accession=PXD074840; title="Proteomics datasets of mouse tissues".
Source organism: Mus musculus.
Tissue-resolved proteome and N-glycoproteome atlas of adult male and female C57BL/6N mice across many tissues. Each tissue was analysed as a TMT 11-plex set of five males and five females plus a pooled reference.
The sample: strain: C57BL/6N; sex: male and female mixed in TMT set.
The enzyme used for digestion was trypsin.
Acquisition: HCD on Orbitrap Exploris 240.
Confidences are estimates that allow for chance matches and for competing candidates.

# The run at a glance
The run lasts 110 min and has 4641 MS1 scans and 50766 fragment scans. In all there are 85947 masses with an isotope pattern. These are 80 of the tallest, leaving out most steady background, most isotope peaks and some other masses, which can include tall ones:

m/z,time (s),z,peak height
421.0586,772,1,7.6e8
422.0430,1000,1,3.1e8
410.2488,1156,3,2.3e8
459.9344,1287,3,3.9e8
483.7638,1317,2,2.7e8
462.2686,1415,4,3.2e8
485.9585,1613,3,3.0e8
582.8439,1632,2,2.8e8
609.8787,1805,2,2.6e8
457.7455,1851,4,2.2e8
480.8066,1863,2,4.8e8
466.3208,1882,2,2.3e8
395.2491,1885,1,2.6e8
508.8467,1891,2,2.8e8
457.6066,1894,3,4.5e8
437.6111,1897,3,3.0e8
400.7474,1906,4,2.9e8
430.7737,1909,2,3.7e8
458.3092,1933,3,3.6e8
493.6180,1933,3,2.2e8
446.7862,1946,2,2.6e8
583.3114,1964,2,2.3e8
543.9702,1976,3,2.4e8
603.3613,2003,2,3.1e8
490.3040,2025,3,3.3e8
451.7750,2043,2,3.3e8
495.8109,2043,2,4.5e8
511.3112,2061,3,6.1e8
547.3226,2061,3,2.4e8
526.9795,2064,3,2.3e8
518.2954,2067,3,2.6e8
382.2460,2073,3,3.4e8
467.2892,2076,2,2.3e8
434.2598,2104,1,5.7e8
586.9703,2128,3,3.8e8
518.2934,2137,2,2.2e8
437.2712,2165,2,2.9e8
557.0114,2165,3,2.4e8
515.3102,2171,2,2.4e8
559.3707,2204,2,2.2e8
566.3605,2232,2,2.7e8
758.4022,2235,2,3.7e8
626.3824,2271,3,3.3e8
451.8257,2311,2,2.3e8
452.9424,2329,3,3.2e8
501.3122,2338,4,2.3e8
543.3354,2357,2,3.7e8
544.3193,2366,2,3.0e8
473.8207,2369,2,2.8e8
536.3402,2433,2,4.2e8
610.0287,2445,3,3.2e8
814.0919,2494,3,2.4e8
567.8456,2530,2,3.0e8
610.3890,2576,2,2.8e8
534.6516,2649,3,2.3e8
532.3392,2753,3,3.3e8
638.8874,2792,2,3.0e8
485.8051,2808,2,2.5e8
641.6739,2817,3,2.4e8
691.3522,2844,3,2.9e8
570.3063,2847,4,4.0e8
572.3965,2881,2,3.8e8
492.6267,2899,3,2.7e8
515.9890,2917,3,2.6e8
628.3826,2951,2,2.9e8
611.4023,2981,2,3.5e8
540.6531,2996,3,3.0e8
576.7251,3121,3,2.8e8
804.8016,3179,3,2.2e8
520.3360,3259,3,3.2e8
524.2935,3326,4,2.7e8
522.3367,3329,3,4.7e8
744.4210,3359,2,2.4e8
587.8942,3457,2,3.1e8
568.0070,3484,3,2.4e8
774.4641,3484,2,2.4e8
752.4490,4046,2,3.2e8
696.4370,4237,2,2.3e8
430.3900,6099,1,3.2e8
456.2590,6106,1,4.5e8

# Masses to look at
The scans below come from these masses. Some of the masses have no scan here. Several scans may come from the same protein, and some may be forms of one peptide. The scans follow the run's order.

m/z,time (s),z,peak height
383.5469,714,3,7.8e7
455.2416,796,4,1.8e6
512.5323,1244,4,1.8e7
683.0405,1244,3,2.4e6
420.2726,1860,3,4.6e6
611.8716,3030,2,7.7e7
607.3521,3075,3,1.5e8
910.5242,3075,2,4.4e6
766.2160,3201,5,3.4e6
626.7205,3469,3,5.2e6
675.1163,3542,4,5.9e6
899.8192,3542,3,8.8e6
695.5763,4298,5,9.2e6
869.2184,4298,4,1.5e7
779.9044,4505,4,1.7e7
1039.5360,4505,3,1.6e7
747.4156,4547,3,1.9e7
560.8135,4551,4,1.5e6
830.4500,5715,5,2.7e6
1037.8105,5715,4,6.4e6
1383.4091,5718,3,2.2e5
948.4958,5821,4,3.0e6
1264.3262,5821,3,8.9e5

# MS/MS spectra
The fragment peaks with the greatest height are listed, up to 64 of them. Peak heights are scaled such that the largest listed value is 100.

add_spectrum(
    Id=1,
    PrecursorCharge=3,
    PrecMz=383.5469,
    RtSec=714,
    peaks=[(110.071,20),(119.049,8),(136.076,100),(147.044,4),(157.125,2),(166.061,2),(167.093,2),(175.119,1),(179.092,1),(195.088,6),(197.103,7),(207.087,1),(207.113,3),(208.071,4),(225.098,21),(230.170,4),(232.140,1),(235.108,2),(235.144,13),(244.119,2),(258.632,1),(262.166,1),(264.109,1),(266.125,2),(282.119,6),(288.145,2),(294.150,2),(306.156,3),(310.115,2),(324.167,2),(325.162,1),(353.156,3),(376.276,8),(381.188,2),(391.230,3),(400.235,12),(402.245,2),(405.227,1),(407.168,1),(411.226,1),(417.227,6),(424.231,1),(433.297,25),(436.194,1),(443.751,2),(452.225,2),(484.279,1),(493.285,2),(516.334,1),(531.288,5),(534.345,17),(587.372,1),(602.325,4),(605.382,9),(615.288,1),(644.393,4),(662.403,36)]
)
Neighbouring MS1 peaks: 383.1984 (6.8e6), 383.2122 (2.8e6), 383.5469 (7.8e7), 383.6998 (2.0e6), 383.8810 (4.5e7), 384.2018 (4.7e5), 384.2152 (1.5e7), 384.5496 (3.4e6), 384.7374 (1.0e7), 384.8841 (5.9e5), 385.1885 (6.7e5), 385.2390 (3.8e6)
Fragment annotation: immonium H at 110.071, immonium Y at 136.076, internal HG-CO at 167.093, internal HG at 195.088, internal SH-CO at 197.103, internal SH-H2O at 207.087, internal SH at 225.098, intact tag at 230.170, a2 at 235.144, b4++ at 244.119, internal SHG-H2O at 264.109, internal HGA at 266.125, internal SHG at 282.119, internal VSH-H2O at 306.156, internal VSH at 324.167, internal SHGA at 353.156, y1 at 376.276, internal VSHG at 381.188, y6-H2O++ at 391.230, y6++ at 400.235, y2 at 433.297, y7++ at 443.751, y8-H2O++ at 484.279, y8++ at 493.285, y3-H2O at 516.334, y3 at 534.345, y4-H2O at 587.372, y4 at 605.382, b6 at 615.288, y5-H2O at 644.393, y5 at 662.403
Peptide matches:
1. YVSHGATGK[TMT6plex]	confident
From: Argininosuccinate synthase (Ass1, P16460)

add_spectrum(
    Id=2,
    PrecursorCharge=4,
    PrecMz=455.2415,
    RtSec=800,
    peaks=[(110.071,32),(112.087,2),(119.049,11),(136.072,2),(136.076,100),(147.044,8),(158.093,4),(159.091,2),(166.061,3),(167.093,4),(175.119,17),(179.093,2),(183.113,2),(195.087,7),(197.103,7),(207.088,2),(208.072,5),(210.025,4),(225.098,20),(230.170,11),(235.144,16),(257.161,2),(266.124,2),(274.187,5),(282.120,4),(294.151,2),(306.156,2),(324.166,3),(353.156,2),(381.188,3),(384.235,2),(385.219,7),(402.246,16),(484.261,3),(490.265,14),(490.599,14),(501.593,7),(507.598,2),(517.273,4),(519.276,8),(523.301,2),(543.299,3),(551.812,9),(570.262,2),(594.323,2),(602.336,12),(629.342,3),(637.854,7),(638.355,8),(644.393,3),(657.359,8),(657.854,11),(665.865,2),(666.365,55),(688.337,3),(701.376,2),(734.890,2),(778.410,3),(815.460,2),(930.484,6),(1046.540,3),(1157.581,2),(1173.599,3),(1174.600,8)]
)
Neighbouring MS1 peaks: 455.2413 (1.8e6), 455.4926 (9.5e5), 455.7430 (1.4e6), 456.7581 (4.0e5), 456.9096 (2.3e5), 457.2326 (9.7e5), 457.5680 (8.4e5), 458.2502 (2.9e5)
Fragment annotation: immonium H at 110.071, immonium R-NH3 at 112.087, immonium Y at 136.076, y1-NH3 at 158.093, internal HG-CO at 167.093, y1 at 175.119, internal HG at 195.087, internal SH-CO at 197.103, internal SH-H2O at 207.088, internal SH at 225.098, intact tag at 230.170, a2 at 235.144, y2-NH3 at 257.161, internal HGA at 266.124, y2 at 274.187, internal SHG at 282.120, internal VSH-H2O at 306.156, internal VSH at 324.166, internal SHGA at 353.156, internal VSHG at 381.188, y3-H2O at 384.235, y3-NH3 at 385.219, y3 at 402.246, y12+++ at 490.265, y12+++ isotope at 490.599, y4 at 517.273, y13+++ at 519.276, y7++ at 523.301, y8-NH3++ at 543.299, y8++ at 551.812, b10++ at 594.323, y9++ at 602.336, y10-NH3++ at 629.342, y10++ at 637.854, y10++ isotope at 638.355, y11-H2O++ at 657.359, y11-NH3++ at 657.854, y11++ at 666.365, y6 at 688.337, y12++ at 734.890, y13++ at 778.410
Peptide matches:
1. YVSHGATGK[TMT6plex]GNDQVR	confident
From: Argininosuccinate synthase (Ass1, P16460)

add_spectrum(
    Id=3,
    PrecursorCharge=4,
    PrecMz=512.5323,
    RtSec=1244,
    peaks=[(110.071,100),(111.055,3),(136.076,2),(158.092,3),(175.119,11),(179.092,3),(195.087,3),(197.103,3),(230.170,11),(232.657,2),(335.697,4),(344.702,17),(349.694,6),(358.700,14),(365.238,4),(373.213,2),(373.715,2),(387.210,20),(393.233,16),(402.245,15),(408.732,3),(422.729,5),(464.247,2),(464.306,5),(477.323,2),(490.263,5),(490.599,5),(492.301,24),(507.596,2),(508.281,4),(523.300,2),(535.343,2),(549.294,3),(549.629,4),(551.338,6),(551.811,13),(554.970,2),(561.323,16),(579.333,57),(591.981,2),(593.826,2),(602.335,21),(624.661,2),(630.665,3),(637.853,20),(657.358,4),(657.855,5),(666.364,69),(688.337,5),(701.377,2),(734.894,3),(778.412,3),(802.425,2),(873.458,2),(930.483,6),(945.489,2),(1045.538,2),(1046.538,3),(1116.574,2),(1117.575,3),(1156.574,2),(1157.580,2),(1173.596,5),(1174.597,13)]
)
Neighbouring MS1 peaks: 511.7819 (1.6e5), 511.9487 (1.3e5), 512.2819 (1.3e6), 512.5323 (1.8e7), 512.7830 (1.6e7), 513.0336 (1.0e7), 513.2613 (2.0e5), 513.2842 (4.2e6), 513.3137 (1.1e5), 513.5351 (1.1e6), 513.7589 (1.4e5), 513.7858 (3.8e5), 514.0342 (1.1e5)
Compared with scan 2, the neutral mass is about 229.16 Da heavier. The peaks in common include scan 2's y7++, y8++, y9++, y10++, y11++, y12++, y12+++ and y13++.
Fragment annotation: immonium H at 110.071, immonium Y at 136.076, y1-NH3 at 158.092, y1 at 175.119, internal HG at 195.087, intact tag at 230.170, b4-H2O++ at 349.694, b4++ at 358.700, a1 at 365.238, b5++ at 387.210, b1 at 393.233, y3 at 402.245, b6++ at 422.729, b7-H2O++ at 464.247, a2 at 464.306, y12+++ at 490.263, y12+++ isotope at 490.599, b2 at 492.301, y7++ at 523.300, b12+++ at 549.294, b12+++ isotope at 549.629, a3 at 551.338, y8++ at 551.811, b3-H2O at 561.323, b3 at 579.333, b13+++ at 591.981, y9-NH3++ at 593.826, y9++ at 602.335, y10++ at 637.853, y11-H2O++ at 657.358, y11-NH3++ at 657.855, y11++ at 666.364, y6 at 688.337, y12++ at 734.894, y13++ at 778.412, b7 at 945.489
Peptide matches:
1. [TMT6plex]-YVSHGATGK[TMT6plex]GNDQVR	confident
From: Argininosuccinate synthase (Ass1, P16460)

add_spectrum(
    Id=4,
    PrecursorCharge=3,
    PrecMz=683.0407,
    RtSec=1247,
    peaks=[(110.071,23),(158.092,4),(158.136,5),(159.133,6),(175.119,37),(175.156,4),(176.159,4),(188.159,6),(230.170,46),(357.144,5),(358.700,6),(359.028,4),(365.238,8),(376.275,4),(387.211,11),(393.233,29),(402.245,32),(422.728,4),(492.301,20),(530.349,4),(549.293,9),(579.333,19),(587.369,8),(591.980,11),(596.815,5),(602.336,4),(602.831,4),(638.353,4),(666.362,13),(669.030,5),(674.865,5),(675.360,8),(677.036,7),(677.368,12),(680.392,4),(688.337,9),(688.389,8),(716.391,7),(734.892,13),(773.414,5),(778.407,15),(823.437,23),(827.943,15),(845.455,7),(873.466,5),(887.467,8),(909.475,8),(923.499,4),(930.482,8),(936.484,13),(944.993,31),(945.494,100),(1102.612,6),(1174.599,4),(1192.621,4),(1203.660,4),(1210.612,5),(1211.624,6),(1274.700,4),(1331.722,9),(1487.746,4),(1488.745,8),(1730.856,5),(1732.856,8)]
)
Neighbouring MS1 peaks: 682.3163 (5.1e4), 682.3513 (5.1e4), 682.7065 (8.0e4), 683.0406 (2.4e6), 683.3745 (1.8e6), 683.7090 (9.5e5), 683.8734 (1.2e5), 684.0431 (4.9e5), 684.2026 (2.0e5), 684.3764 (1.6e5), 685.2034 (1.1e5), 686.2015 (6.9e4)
The same neutral mass as scan 3, in a different charge state and at about the same time. Recurring here: scan 3's b7, y1, y3, y6, y9++, y11++, y12++ and y13++.
Fragment annotation: immonium H at 110.071, y1-NH3 at 158.092, y1 at 175.119, intact tag at 230.170, b4++ at 358.700, a1 at 365.238, b5++ at 387.211, b1 at 393.233, y3 at 402.245, b6++ at 422.728, b2 at 492.301, b3 at 579.333, internal ATGK[TMT6plex] at 587.369, y9++ at 602.336, y11++ at 666.362, precursor-H2O+++ at 677.036, precursor-NH3+++ at 677.368, b9++ at 680.392, y6 at 688.337, b4 at 716.391, y12++ at 734.892, b5 at 773.414, y13++ at 778.407, b12++ at 823.437, y14++ at 827.943, b13++ at 887.467, b7 at 945.494, y8 at 1102.612, y9 at 1203.660, y10 at 1274.700, y11 at 1331.722
Peptide matches:
1. [TMT6plex]-YVSHGATGK[TMT6plex]GNDQVR	confident
From: Argininosuccinate synthase (Ass1, P16460)

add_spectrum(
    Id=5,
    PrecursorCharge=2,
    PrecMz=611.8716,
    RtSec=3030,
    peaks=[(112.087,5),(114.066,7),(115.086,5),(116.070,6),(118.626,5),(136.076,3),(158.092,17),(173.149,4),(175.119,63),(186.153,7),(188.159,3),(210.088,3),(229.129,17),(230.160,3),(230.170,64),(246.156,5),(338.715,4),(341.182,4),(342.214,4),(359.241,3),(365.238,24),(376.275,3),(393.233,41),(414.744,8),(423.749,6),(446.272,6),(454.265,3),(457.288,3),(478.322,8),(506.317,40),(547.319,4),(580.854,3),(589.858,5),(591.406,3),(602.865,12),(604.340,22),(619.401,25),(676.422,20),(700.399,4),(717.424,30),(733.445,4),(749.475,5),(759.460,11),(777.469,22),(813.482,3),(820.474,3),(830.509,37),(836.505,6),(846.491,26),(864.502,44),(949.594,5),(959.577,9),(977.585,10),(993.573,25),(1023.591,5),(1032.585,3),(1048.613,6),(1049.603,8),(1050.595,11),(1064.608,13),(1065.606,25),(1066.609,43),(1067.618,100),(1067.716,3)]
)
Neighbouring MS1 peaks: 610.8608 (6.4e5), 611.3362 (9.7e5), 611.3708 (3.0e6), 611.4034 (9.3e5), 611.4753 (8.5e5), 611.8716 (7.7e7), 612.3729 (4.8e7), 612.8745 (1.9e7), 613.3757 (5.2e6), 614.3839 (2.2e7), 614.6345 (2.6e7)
Fragment annotation: immonium R-NH3 at 112.087, immonium Y at 136.076, y1-NH3 at 158.092, y1 at 175.119, y2-NH3 at 229.129, intact tag at 230.170, y2 at 246.156, y3-NH3 at 342.214, y3 at 359.241, a1 at 365.238, b1 at 393.233, y4 at 446.272, a2 at 478.322, b2 at 506.317, y5 at 547.319, a3 at 591.406, precursor-H2O++ at 602.865, y6 at 604.340, b3 at 619.401, b4 at 676.422, y7-NH3 at 700.399, y7 at 717.424, a5 at 749.475, b5-H2O at 759.460, b5 at 777.469, y8-NH3 at 813.482, y8 at 830.509, a6 at 836.505, b6-H2O at 846.491, b6 at 864.502, a7 at 949.594, b7-H2O at 959.577, b7 at 977.585, b8 at 1048.613
Peptide matches:
1. [TMT6plex]-YLLGTSLAR	confident
From: Argininosuccinate synthase (Ass1, P16460)

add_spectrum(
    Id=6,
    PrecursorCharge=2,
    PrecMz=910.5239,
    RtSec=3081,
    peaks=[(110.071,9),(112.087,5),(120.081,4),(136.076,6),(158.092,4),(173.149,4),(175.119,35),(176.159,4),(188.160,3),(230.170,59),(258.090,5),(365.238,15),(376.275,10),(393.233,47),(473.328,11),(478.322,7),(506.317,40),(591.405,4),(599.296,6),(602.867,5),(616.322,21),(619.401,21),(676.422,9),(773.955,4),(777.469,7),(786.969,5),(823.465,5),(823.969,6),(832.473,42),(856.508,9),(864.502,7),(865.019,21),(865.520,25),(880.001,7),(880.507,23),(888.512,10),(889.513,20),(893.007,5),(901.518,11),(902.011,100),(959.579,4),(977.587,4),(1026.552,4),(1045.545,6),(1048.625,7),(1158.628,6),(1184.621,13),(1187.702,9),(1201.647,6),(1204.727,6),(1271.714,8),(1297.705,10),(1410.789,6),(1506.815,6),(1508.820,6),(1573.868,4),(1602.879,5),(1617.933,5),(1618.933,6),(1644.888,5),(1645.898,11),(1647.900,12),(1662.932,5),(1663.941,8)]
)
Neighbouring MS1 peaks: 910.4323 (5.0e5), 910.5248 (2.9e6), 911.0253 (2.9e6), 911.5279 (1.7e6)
Compared with scan 5, the neutral mass is about 597.30 Da heavier. Recurring here: scan 5's b2, b3, b4, b5, b6, b7, b8 and y1. Shifted by that mass: scan 5's y6 to 1201.647 (y11 here).
Fragment annotation: immonium R-NH3 at 112.087, immonium Y at 136.076, y1-NH3 at 158.092, y1 at 175.119, intact tag at 230.170, internal PC[Carbamidomethyl] at 258.090, a1 at 365.238, b1 at 393.233, a2 at 478.322, b2 at 506.317, a3 at 591.405, y5-NH3 at 599.296, b9++ at 602.867, y5 at 616.322, b3 at 619.401, b4 at 676.422, b5 at 777.469, b13++ at 823.465, b13++ isotope at 823.969, b6 at 864.502, precursor-H2O++ at 901.518, precursor-NH3++ at 902.011, b7-H2O at 959.579, b7 at 977.587, y9-NH3 at 1026.552, b8 at 1048.625, y11-NH3 at 1184.621, b9-NH3 at 1187.702, y11 at 1201.647, b9 at 1204.727, y12-NH3 at 1297.705, y13-NH3 at 1410.789
Peptide matches:
1. [TMT6plex]-YLLGTSLARPC[Carbamidomethyl]IAR	confident
From: Argininosuccinate synthase (Ass1, P16460)

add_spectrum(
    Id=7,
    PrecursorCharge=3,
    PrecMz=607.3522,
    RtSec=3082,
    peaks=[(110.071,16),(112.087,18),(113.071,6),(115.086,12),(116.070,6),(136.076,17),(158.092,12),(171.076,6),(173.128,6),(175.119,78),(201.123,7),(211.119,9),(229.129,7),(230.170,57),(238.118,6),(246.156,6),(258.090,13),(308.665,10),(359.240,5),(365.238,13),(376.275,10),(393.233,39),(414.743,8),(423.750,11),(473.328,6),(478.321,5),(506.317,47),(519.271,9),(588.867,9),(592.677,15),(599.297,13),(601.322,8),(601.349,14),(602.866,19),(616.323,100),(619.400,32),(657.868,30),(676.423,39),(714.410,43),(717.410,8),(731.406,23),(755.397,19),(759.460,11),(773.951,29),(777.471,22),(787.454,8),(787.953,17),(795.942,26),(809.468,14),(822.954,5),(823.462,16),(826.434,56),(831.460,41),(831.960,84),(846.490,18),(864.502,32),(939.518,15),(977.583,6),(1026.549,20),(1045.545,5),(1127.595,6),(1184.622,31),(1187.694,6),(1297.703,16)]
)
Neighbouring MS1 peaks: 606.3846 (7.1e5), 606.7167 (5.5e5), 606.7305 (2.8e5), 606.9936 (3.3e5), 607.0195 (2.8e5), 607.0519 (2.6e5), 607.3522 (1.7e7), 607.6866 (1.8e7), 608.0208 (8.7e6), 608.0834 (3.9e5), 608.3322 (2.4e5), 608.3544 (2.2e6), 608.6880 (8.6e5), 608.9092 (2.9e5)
The same neutral mass as scan 6, at another charge and at about the same time. Shared peaks include scan 6's b4, b5, b6, b7, b9++, b13++, y1 and y5.
Fragment annotation: immonium R-NH3 at 112.087, immonium Y at 136.076, y1-NH3 at 158.092, internal SL-CO at 173.128, y1 at 175.119, internal SL at 201.123, y2-NH3 at 229.129, intact tag at 230.170, y2 at 246.156, internal PC[Carbamidomethyl] at 258.090, y5++ at 308.665, y3 at 359.240, a1 at 365.238, b1 at 393.233, a2 at 478.321, b2 at 506.317, y4 at 519.271, y5-NH3 at 599.297, y11++ at 601.322, precursor-H2O+++ at 601.349, b9++ at 602.866, y5 at 616.323, b3 at 619.400, y12++ at 657.868, b4 at 676.423, y13++ at 714.410, b11++ at 731.406, y6-NH3 at 755.397, b5-H2O at 759.460, b5 at 777.471, b12++ at 787.953, b13++ at 823.462, y7-NH3 at 826.434, b6-H2O at 846.490, b6 at 864.502, y8-NH3 at 939.518, b7 at 977.583, y9-NH3 at 1026.549, y10-NH3 at 1127.595, y11-NH3 at 1184.622, b9-NH3 at 1187.694, y12-NH3 at 1297.703
Peptide matches:
1. [TMT6plex]-YLLGTSLARPC[Carbamidomethyl]IAR	confident
From: Argininosuccinate synthase (Ass1, P16460)

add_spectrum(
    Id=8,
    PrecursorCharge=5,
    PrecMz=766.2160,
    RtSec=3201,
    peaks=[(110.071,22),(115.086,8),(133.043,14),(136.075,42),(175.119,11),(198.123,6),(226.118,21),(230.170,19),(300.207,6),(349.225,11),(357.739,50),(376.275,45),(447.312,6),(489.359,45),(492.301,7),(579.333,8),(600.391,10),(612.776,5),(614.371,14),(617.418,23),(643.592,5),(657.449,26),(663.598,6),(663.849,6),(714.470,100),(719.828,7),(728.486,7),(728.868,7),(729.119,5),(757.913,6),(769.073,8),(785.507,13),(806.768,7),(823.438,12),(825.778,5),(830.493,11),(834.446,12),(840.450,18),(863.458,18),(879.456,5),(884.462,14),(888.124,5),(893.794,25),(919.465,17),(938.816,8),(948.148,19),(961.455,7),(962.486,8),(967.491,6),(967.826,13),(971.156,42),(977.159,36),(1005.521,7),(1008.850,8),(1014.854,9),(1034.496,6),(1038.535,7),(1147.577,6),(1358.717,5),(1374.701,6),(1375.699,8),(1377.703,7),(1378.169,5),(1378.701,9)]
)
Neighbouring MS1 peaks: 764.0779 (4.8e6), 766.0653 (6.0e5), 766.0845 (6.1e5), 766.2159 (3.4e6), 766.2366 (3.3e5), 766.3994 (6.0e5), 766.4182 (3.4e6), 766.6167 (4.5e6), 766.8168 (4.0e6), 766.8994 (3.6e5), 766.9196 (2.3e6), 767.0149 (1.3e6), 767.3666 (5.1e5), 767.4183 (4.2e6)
Relative to scan 4, the neutral mass is about 1779.94 Da heavier. The peaks in common include scan 4's b2, b3 and b12++.
Fragment annotation: immonium H at 110.071, immonium C(cam) at 133.043, immonium Y at 136.075, internal PQ-CO at 198.123, internal PQ at 226.118, intact tag at 230.170, y4-NH3++ at 349.225, y4++ at 357.739, y1 at 376.275, y2 at 489.359, b2 at 492.301, b3 at 579.333, y3-NH3 at 600.391, y3 at 617.418, y4 at 714.470, b17+++ at 769.073, y5 at 785.507, b18+++ at 806.768, b12++ at 823.438, b19+++ at 840.450, b20+++ at 893.794, b21+++ at 948.148, b22+++ at 977.159, b23+++ at 1014.854, b24+++ at 1038.535
Peptide matches:
1. [TMT6plex]-YVSHGATGK[TMT6plex]GNDQVRFELTC[Carbamidomethyl]YSLAPQIK[TMT6plex]	confident
From: Argininosuccinate synthase (Ass1, P16460)

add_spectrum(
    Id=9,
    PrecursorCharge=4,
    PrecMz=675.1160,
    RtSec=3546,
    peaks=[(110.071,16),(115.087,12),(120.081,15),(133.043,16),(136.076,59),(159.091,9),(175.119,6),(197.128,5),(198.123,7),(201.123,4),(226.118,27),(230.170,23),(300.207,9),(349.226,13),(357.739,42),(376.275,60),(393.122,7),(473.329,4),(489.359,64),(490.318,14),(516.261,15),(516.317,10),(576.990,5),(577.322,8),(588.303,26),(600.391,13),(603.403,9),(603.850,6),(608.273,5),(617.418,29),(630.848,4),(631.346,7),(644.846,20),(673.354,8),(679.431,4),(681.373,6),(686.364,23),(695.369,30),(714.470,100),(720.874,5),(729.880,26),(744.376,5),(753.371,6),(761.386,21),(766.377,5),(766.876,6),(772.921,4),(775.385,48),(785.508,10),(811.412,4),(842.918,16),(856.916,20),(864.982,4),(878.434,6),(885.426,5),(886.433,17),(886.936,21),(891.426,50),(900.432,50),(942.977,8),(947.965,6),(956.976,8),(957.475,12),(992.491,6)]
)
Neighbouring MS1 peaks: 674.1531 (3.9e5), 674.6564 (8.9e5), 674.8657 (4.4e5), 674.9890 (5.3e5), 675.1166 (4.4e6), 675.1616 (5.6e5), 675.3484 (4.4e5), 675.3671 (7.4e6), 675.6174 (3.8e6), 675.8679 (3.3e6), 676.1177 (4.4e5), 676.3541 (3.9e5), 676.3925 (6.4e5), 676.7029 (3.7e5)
Against scan 8, this peptide measures about 1129.61 Da lighter. The peaks in common include scan 8's y1, y2, y3, y4, y4++ and y5.
Fragment annotation: immonium F at 120.081, immonium C(cam) at 133.043, immonium Y at 136.076, internal PQ-CO at 198.123, internal SL at 201.123, internal PQ at 226.118, intact tag at 230.170, y4-NH3++ at 349.226, y4++ at 357.739, y1 at 376.275, y2 at 489.359, b3 at 516.261, b8++ at 588.303, y3-NH3 at 600.391, y3 at 617.418, b9++ at 644.846, b10-H2O++ at 686.364, b10++ at 695.369, y4 at 714.470, b11-H2O++ at 766.377, b11-NH3++ at 766.876, b11++ at 775.385, y5 at 785.508, b12++ at 856.916, b13-H2O++ at 891.426, b13++ at 900.432, b14-H2O++ at 947.965, b14++ at 956.976, b14++ isotope at 957.475, b15++ at 992.491
Peptide matches:
1. [TMT6plex]-GNDQVRFELTC[Carbamidomethyl]YSLAPQIK[TMT6plex]	confident
From: Argininosuccinate synthase (Ass1, P16460)

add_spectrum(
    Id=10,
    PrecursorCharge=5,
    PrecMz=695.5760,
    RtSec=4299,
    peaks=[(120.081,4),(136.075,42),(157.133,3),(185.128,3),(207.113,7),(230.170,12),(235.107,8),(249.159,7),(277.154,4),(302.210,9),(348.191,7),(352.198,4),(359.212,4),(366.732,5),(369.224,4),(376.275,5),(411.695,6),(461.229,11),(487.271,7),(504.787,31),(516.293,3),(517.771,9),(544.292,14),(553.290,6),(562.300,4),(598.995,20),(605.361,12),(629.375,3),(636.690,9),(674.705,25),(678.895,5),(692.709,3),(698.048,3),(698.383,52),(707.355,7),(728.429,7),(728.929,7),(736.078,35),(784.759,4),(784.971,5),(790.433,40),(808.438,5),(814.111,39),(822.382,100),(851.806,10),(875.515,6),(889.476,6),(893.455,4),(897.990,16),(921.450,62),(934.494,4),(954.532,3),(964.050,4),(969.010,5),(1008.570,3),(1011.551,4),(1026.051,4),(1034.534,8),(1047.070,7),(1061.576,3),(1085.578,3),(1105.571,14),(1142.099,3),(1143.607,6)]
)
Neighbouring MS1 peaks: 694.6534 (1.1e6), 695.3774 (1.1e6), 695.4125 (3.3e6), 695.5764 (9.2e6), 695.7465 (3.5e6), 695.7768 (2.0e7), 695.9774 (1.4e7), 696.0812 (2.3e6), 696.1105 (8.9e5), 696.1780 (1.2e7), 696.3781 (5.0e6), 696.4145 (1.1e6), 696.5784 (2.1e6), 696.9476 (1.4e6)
Fragment annotation: immonium F at 120.081, immonium Y at 136.075, internal IA-CO at 157.133, internal IA at 185.128, internal AY-CO at 207.113, intact tag at 230.170, internal AY at 235.107, internal YL-CO at 249.159, internal YL at 277.154, y3++ at 302.210, internal IAY at 348.191, b1 at 359.212, y4++ at 366.732, y1 at 376.275, b2 at 487.271, y6++ at 504.787, a3 at 516.293, b3 at 544.292, y7-H2O++ at 553.290, y7++ at 562.300, y11+++ at 598.995, y12+++ at 636.690, y13+++ at 674.705, y14+++ at 698.383, b4 at 707.355, y15+++ at 736.078, y16+++ at 790.433, y17+++ at 814.111, b5 at 822.382, y18+++ at 851.806, y11-NH3++ at 889.476, a6 at 893.455, y11++ at 897.990, b6 at 921.450, y12++ at 954.532, y6 at 1008.570, y13++ at 1011.551, b7 at 1034.534, y14++ at 1047.070, b8 at 1105.571
Peptide matches:
1. [TMT6plex]-EQGYDVIAYLANIGQK[TMT6plex]EDFEEARK[TMT6plex]	confident
From: Argininosuccinate synthase (Ass1, P16460)
Probably mixed in: [TMT6plex]-SLRPGVAIADFVIFPPR/3 at m/z 695.41, with y3 at 369.224, y5 at 629.375, y7 at 875.515, y9 at 1061.576

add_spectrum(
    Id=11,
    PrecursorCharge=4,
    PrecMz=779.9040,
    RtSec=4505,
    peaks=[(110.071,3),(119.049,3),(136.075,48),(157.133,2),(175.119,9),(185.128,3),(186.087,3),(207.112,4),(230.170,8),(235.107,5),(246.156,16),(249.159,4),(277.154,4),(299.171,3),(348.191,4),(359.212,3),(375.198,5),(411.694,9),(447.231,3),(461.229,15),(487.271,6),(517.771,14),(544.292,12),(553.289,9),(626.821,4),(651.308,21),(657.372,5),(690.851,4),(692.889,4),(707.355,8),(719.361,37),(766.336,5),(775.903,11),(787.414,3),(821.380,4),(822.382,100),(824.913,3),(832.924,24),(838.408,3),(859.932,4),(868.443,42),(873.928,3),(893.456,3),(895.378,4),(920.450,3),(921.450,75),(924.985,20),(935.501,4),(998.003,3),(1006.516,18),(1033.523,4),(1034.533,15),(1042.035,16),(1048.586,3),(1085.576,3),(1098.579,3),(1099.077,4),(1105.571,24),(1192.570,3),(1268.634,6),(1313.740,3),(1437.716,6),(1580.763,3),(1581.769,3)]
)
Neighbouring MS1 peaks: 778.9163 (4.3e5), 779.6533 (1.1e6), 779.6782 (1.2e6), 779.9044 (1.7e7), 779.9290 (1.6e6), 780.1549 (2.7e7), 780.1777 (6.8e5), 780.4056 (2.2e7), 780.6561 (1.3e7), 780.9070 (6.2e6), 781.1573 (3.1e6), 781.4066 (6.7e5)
Relative to scan 10, the neutral mass is about 357.26 Da lighter. Shared peaks include scan 10's b1, b2, b3, b4, b5, b6, b7 and b8. Shifted by that mass, divided by the ion's charge: scan 10's y6 to 651.308 (y5 here), y11++ to 719.361 (y10++ here), y12++ to 775.903 (y11++ here), y13++ to 832.924 (y12++ here), y14++ to 868.443 (y13++ here).
Fragment annotation: immonium Y at 136.075, internal IA-CO at 157.133, y1 at 175.119, internal IA at 185.128, internal QG at 186.087, internal AY-CO at 207.112, intact tag at 230.170, internal AY at 235.107, y2 at 246.156, internal YL-CO at 249.159, internal YL at 277.154, internal LAN at 299.171, internal IAY at 348.191, b1 at 359.212, y3 at 375.198, b2 at 487.271, b3 at 544.292, y8++ at 626.821, y5 at 651.308, y9++ at 690.851, b4 at 707.355, y10++ at 719.361, y6 at 766.336, y11++ at 775.903, b5 at 822.382, y12++ at 832.924, y13-NH3++ at 859.932, y13++ at 868.443, a6 at 893.456, y7 at 895.378, b6 at 921.450, y14++ at 924.985, y15-NH3++ at 998.003, y15++ at 1006.516, y16-NH3++ at 1033.523, b7 at 1034.533, y16++ at 1042.035, y17++ at 1098.579, y17++ isotope at 1099.077, b8 at 1105.571, b9 at 1268.634, y10 at 1437.716
Peptide matches:
1. [TMT6plex]-EQGYDVIAYLANIGQK[TMT6plex]EDFEEAR	confident
From: Argininosuccinate synthase (Ass1, P16460)

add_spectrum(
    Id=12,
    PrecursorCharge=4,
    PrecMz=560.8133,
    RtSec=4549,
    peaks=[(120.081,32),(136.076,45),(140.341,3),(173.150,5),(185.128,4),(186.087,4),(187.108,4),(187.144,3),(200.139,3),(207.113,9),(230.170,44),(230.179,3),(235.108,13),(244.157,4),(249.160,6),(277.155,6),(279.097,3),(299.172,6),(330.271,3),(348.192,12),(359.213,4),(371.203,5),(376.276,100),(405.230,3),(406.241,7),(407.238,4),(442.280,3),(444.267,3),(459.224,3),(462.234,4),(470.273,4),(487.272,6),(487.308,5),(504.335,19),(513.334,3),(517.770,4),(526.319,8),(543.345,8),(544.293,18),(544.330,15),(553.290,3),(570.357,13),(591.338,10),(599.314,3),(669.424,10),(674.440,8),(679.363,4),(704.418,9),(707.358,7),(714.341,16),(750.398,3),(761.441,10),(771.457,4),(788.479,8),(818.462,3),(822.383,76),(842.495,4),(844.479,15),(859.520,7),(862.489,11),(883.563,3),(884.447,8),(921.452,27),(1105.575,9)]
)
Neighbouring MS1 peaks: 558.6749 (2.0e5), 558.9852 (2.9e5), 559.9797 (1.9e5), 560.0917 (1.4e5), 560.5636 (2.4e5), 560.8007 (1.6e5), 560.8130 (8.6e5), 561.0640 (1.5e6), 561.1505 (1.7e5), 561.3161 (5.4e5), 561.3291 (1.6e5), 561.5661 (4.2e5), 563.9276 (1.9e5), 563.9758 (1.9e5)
Compared with scan 11, this peptide measures about 876.36 Da lighter. Recurring here: scan 11's b1, b2, b3, b4, b5, b6 and b8.
Fragment annotation: immonium Y at 136.076, internal IA at 185.128, internal QG at 186.087, internal AY-CO at 207.113, intact tag at 230.170, internal AY at 235.108, y2-NH3++ at 244.157, internal YL-CO at 249.160, internal YL at 277.155, internal YD at 279.097, internal LAN at 299.172, internal IAY at 348.192, b1 at 359.213, y1 at 376.276, internal YLAN at 462.234, b2 at 487.272, y2-NH3 at 487.308, y2 at 504.335, y3-H2O at 543.345, b3 at 544.293, y3-NH3 at 544.330, y4 at 674.440, a4 at 679.363, b4 at 707.358, y5-NH3 at 771.457, y5 at 788.479, b5 at 822.383, y6-NH3 at 842.495, y6 at 859.520, b6 at 921.452, b8 at 1105.575
Peptide matches:
1. [TMT6plex]-EQGYDVIAYLANIGQK[TMT6plex]	confident
From: Argininosuccinate synthase (Ass1, P16460)

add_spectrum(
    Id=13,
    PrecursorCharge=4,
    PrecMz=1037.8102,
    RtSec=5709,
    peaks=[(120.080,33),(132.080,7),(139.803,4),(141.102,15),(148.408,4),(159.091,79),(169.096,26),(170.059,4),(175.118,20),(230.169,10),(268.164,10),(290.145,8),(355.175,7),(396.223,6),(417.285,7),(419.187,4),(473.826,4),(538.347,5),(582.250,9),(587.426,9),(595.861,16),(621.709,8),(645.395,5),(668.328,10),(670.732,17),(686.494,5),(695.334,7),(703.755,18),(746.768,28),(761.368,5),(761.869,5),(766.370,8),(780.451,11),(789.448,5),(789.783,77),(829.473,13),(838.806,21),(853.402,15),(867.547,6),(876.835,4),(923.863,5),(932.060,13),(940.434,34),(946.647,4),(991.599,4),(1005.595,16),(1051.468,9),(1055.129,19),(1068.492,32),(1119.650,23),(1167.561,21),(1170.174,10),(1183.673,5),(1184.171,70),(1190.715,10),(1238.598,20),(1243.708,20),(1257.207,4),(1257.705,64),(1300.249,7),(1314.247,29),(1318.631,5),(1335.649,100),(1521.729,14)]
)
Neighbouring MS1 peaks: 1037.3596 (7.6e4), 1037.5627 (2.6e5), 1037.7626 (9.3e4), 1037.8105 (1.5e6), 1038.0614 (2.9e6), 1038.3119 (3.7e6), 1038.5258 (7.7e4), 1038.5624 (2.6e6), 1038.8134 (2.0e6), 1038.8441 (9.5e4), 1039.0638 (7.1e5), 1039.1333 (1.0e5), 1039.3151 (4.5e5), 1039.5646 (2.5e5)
Fragment annotation: immonium F at 120.080, internal PA-CO at 141.102, immonium W at 159.091, internal PA at 169.096, y1 at 175.118, intact tag at 230.169, internal PAV at 268.164, y2 at 290.145, internal WPA at 355.175, internal PAVQ at 396.223, b3++ at 417.285, y3 at 419.187, b4++ at 473.826, b5++ at 538.347, y4 at 582.250, b1 at 587.426, b6++ at 595.861, b10+++ at 621.709, b7++ at 645.395, y12++ at 668.328, b11+++ at 670.732, b2 at 686.494, y5 at 695.334, b12+++ at 703.755, b13+++ at 746.768, y13++ at 761.368, y13++ isotope at 761.869, y6 at 766.370, b14+++ at 789.783, b15+++ at 838.806, y7 at 853.402, b9++ at 867.547, b10++ at 932.060, y8 at 940.434, b4 at 946.647, b11++ at 1005.595, y9-NH3 at 1051.468, b12++ at 1055.129, y9 at 1068.492, b13++ at 1119.650, y10 at 1167.561, b14++ at 1184.171, b6 at 1190.715, y11 at 1238.598, b15++ at 1257.705, b16++ at 1314.247, y12-NH3 at 1318.631, y12 at 1335.649, y13 at 1521.729
Peptide matches:
1. [TMT6plex]-K[TMT6plex]VFIEDVSK[TMT6plex]EFVEEFIWPAVQSSALYEDR	confident
From: Argininosuccinate synthase (Ass1, P16460)

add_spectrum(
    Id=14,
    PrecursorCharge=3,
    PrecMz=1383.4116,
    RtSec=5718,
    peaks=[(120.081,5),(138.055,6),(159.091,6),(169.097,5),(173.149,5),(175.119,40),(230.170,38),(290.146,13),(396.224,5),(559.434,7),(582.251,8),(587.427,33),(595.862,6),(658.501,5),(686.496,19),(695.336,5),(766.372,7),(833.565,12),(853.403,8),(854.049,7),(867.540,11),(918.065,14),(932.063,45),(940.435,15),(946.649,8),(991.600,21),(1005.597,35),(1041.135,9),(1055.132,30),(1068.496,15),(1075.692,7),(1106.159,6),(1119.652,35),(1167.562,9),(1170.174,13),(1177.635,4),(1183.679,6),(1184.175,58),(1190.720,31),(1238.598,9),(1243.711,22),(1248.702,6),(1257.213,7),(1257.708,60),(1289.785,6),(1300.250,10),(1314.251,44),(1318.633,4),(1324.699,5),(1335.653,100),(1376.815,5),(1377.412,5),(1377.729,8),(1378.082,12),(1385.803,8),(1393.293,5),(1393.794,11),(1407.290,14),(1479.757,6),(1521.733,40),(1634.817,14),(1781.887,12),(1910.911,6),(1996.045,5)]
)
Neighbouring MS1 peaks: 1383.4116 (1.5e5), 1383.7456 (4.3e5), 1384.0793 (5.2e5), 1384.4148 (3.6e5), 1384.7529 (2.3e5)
Same neutral mass as scan 13, at another charge and at about the same time. The peaks in common include that scan's y6, y7, y8, y9, y10, y11, y12 and y13.
Fragment annotation: immonium F at 120.081, immonium W at 159.091, internal PA at 169.097, y1 at 175.119, intact tag at 230.170, y2 at 290.146, internal PAVQ at 396.224, a1 at 559.434, y4 at 582.251, b1 at 587.427, b6++ at 595.862, a2 at 658.501, b2 at 686.496, y5 at 695.336, y6 at 766.372, b3 at 833.565, y7 at 853.403, b9++ at 867.540, b10++ at 932.063, y8 at 940.435, b4 at 946.649, b11++ at 1005.597, b12++ at 1055.132, y9 at 1068.496, b5 at 1075.692, b13++ at 1119.652, y10 at 1167.562, b14++ at 1184.175, b6 at 1190.720, y11 at 1238.598, b15-H2O++ at 1248.702, b15++ at 1257.708, b7 at 1289.785, b16++ at 1314.251, y12-NH3 at 1318.633, y12 at 1335.653, b8 at 1376.815, precursor-H2O+++ at 1377.412, precursor-NH3+++ at 1377.729, b17++ at 1407.290, y23++ at 1479.757, y13 at 1521.733, y14 at 1634.817, y15 at 1781.887, y16 at 1910.911
Peptide matches:
1. [TMT6plex]-K[TMT6plex]VFIEDVSK[TMT6plex]EFVEEFIWPAVQSSALYEDR	confident
From: Argininosuccinate synthase (Ass1, P16460)

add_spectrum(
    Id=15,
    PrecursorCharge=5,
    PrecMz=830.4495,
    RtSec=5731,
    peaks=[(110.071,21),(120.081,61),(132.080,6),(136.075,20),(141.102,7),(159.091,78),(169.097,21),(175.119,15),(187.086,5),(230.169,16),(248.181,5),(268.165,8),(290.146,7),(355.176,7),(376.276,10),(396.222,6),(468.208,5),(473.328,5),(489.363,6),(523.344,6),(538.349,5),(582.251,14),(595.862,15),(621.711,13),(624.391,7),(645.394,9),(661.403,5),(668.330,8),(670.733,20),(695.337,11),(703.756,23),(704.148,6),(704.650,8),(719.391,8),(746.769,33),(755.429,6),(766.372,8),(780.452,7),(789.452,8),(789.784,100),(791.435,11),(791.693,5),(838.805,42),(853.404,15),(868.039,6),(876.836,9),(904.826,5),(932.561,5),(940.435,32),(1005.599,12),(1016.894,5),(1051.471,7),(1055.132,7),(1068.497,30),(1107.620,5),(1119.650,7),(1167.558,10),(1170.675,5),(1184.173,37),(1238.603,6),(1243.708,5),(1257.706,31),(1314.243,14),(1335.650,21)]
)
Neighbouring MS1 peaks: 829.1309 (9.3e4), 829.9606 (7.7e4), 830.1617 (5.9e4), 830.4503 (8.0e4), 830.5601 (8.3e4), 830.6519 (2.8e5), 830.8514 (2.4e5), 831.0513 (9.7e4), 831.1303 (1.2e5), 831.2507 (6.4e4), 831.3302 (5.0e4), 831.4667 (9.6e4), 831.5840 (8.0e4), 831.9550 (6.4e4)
Same neutral mass as scan 13, at another charge and at about the same time. Shared peaks include scan 13's y6, y7, y8, y9, y10, y11, y12 and y12++.
Fragment annotation: immonium F at 120.081, immonium Y at 136.075, internal PA-CO at 141.102, immonium W at 159.091, internal PA at 169.097, y1 at 175.119, intact tag at 230.169, internal PAV at 268.165, y2 at 290.146, internal WPA at 355.176, internal PAVQ at 396.222, b5++ at 538.349, y4 at 582.251, b6++ at 595.862, b10+++ at 621.711, b7++ at 645.394, y12++ at 668.330, b11+++ at 670.733, y5 at 695.337, b12+++ at 703.756, b13+++ at 746.769, y6 at 766.372, b14+++ at 789.784, b15+++ at 838.805, y7 at 853.404, y8 at 940.435, b11++ at 1005.599, y9-NH3 at 1051.471, b12++ at 1055.132, y9 at 1068.497, b13++ at 1119.650, y10 at 1167.558, b14++ at 1184.173, y11 at 1238.603, b15++ at 1257.706, b16++ at 1314.243, y12 at 1335.650
Peptide matches:
1. [TMT6plex]-K[TMT6plex]VFIEDVSK[TMT6plex]EFVEEFIWPAVQSSALYEDR	confident
From: Argininosuccinate synthase (Ass1, P16460)

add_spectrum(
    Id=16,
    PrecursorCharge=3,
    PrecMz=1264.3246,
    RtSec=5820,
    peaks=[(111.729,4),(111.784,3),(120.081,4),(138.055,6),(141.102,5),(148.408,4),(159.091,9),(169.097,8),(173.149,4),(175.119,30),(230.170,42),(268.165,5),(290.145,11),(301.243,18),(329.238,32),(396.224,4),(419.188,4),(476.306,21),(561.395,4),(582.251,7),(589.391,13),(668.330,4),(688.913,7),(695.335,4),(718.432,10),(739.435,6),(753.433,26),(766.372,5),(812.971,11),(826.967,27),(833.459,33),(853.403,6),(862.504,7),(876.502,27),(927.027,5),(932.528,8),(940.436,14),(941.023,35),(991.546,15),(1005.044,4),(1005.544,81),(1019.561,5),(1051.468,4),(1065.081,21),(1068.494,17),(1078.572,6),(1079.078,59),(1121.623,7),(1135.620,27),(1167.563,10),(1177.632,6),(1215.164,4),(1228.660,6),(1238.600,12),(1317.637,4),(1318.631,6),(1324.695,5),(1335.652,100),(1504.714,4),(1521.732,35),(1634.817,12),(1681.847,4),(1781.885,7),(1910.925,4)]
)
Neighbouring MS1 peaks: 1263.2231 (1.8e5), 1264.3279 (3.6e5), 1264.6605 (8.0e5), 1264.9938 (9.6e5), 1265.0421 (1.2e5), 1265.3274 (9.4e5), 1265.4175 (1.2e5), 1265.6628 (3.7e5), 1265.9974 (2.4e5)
Relative to scan 15, this peptide measures about 357.26 Da lighter. Recurring here: scan 15's y6, y7, y8, y9, y10, y11, y12 and y12++. Shifted by that mass, divided by the ion's charge: that scan's b11++ to 826.967 (b10++ here), b12++ to 876.502 (b11++ here), b13++ to 941.023 (b12++ here), b14++ to 1005.544 (b13++ here), b15++ to 1079.078 (b14++ here).
Fragment annotation: immonium F at 120.081, internal PA-CO at 141.102, immonium W at 159.091, internal PA at 169.097, y1 at 175.119, intact tag at 230.170, internal PAV at 268.165, y2 at 290.145, a1 at 301.243, b1 at 329.238, internal PAVQ at 396.224, y3 at 419.188, b2 at 476.306, a3 at 561.395, y4 at 582.251, b3 at 589.391, y12++ at 668.330, b8++ at 688.913, y5 at 695.335, b4 at 718.432, b9++ at 753.433, y6 at 766.372, b10++ at 826.967, b5 at 833.459, y7 at 853.403, b11++ at 876.502, b6 at 932.528, y8 at 940.436, b12++ at 941.023, b13++ at 1005.544, b7 at 1019.561, y9-NH3 at 1051.468, y9 at 1068.494, b14++ at 1079.078, b15++ at 1135.620, y10 at 1167.563, b16++ at 1228.660, y11 at 1238.600, y12-H2O at 1317.637, y12-NH3 at 1318.631, y12 at 1335.652, y13-NH3 at 1504.714, y13 at 1521.732, y14 at 1634.817, y15 at 1781.885, y16 at 1910.925
Peptide matches:
1. [TMT6plex]-VFIEDVSK[TMT6plex]EFVEEFIWPAVQSSALYEDR	confident
From: Argininosuccinate synthase (Ass1, P16460)

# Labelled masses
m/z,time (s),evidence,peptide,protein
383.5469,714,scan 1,YVSHGATGK[TMT6plex],Ass1
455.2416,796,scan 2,YVSHGATGK[TMT6plex]GNDQVR,Ass1
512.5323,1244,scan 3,[TMT6plex]-YVSHGATGK[TMT6plex]GNDQVR,Ass1
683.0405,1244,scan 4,[TMT6plex]-YVSHGATGK[TMT6plex]GNDQVR,Ass1
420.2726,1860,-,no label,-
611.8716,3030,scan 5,[TMT6plex]-YLLGTSLAR,Ass1
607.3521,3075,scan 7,[TMT6plex]-YLLGTSLARPC[Carbamidomethyl]IAR,Ass1
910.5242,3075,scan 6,[TMT6plex]-YLLGTSLARPC[Carbamidomethyl]IAR,Ass1
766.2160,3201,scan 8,[TMT6plex]-YVSHGATGK[TMT6plex]GNDQVRFELTC[Carbamidomethyl]YSLAPQIK[TMT6plex],Ass1
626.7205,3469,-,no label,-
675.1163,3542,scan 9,[TMT6plex]-GNDQVRFELTC[Carbamidomethyl]YSLAPQIK[TMT6plex],Ass1
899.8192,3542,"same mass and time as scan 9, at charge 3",[TMT6plex]-GNDQVRFELTC[Carbamidomethyl]YSLAPQIK[TMT6plex],Ass1
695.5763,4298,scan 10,[TMT6plex]-EQGYDVIAYLANIGQK[TMT6plex]EDFEEARK[TMT6plex],Ass1
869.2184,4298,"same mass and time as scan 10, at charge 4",[TMT6plex]-EQGYDVIAYLANIGQK[TMT6plex]EDFEEARK[TMT6plex],Ass1
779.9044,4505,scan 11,[TMT6plex]-EQGYDVIAYLANIGQK[TMT6plex]EDFEEAR,Ass1
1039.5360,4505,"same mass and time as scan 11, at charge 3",[TMT6plex]-EQGYDVIAYLANIGQK[TMT6plex]EDFEEAR,Ass1
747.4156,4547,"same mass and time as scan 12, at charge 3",[TMT6plex]-EQGYDVIAYLANIGQK[TMT6plex],Ass1
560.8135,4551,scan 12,[TMT6plex]-EQGYDVIAYLANIGQK[TMT6plex],Ass1
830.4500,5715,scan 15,[TMT6plex]-K[TMT6plex]VFIEDVSK[TMT6plex]EFVEEFIWPAVQSSALYEDR,Ass1
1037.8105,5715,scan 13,[TMT6plex]-K[TMT6plex]VFIEDVSK[TMT6plex]EFVEEFIWPAVQSSALYEDR,Ass1
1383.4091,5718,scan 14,[TMT6plex]-K[TMT6plex]VFIEDVSK[TMT6plex]EFVEEFIWPAVQSSALYEDR,Ass1
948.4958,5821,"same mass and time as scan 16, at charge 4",[TMT6plex]-VFIEDVSK[TMT6plex]EFVEEFIWPAVQSSALYEDR,Ass1
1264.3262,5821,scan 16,[TMT6plex]-VFIEDVSK[TMT6plex]EFVEEFIWPAVQSSALYEDR,Ass1

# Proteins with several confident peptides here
- Scans 1, 2, 3, 4, 5, 6, 7, 8, 9, 10, 11, 12, 13, 14, 15 and 16: 11 peptides of Argininosuccinate synthase (Ass1, P16460). These scans cover residues 26-49, 58-100 and 113-140 of its 412 residues.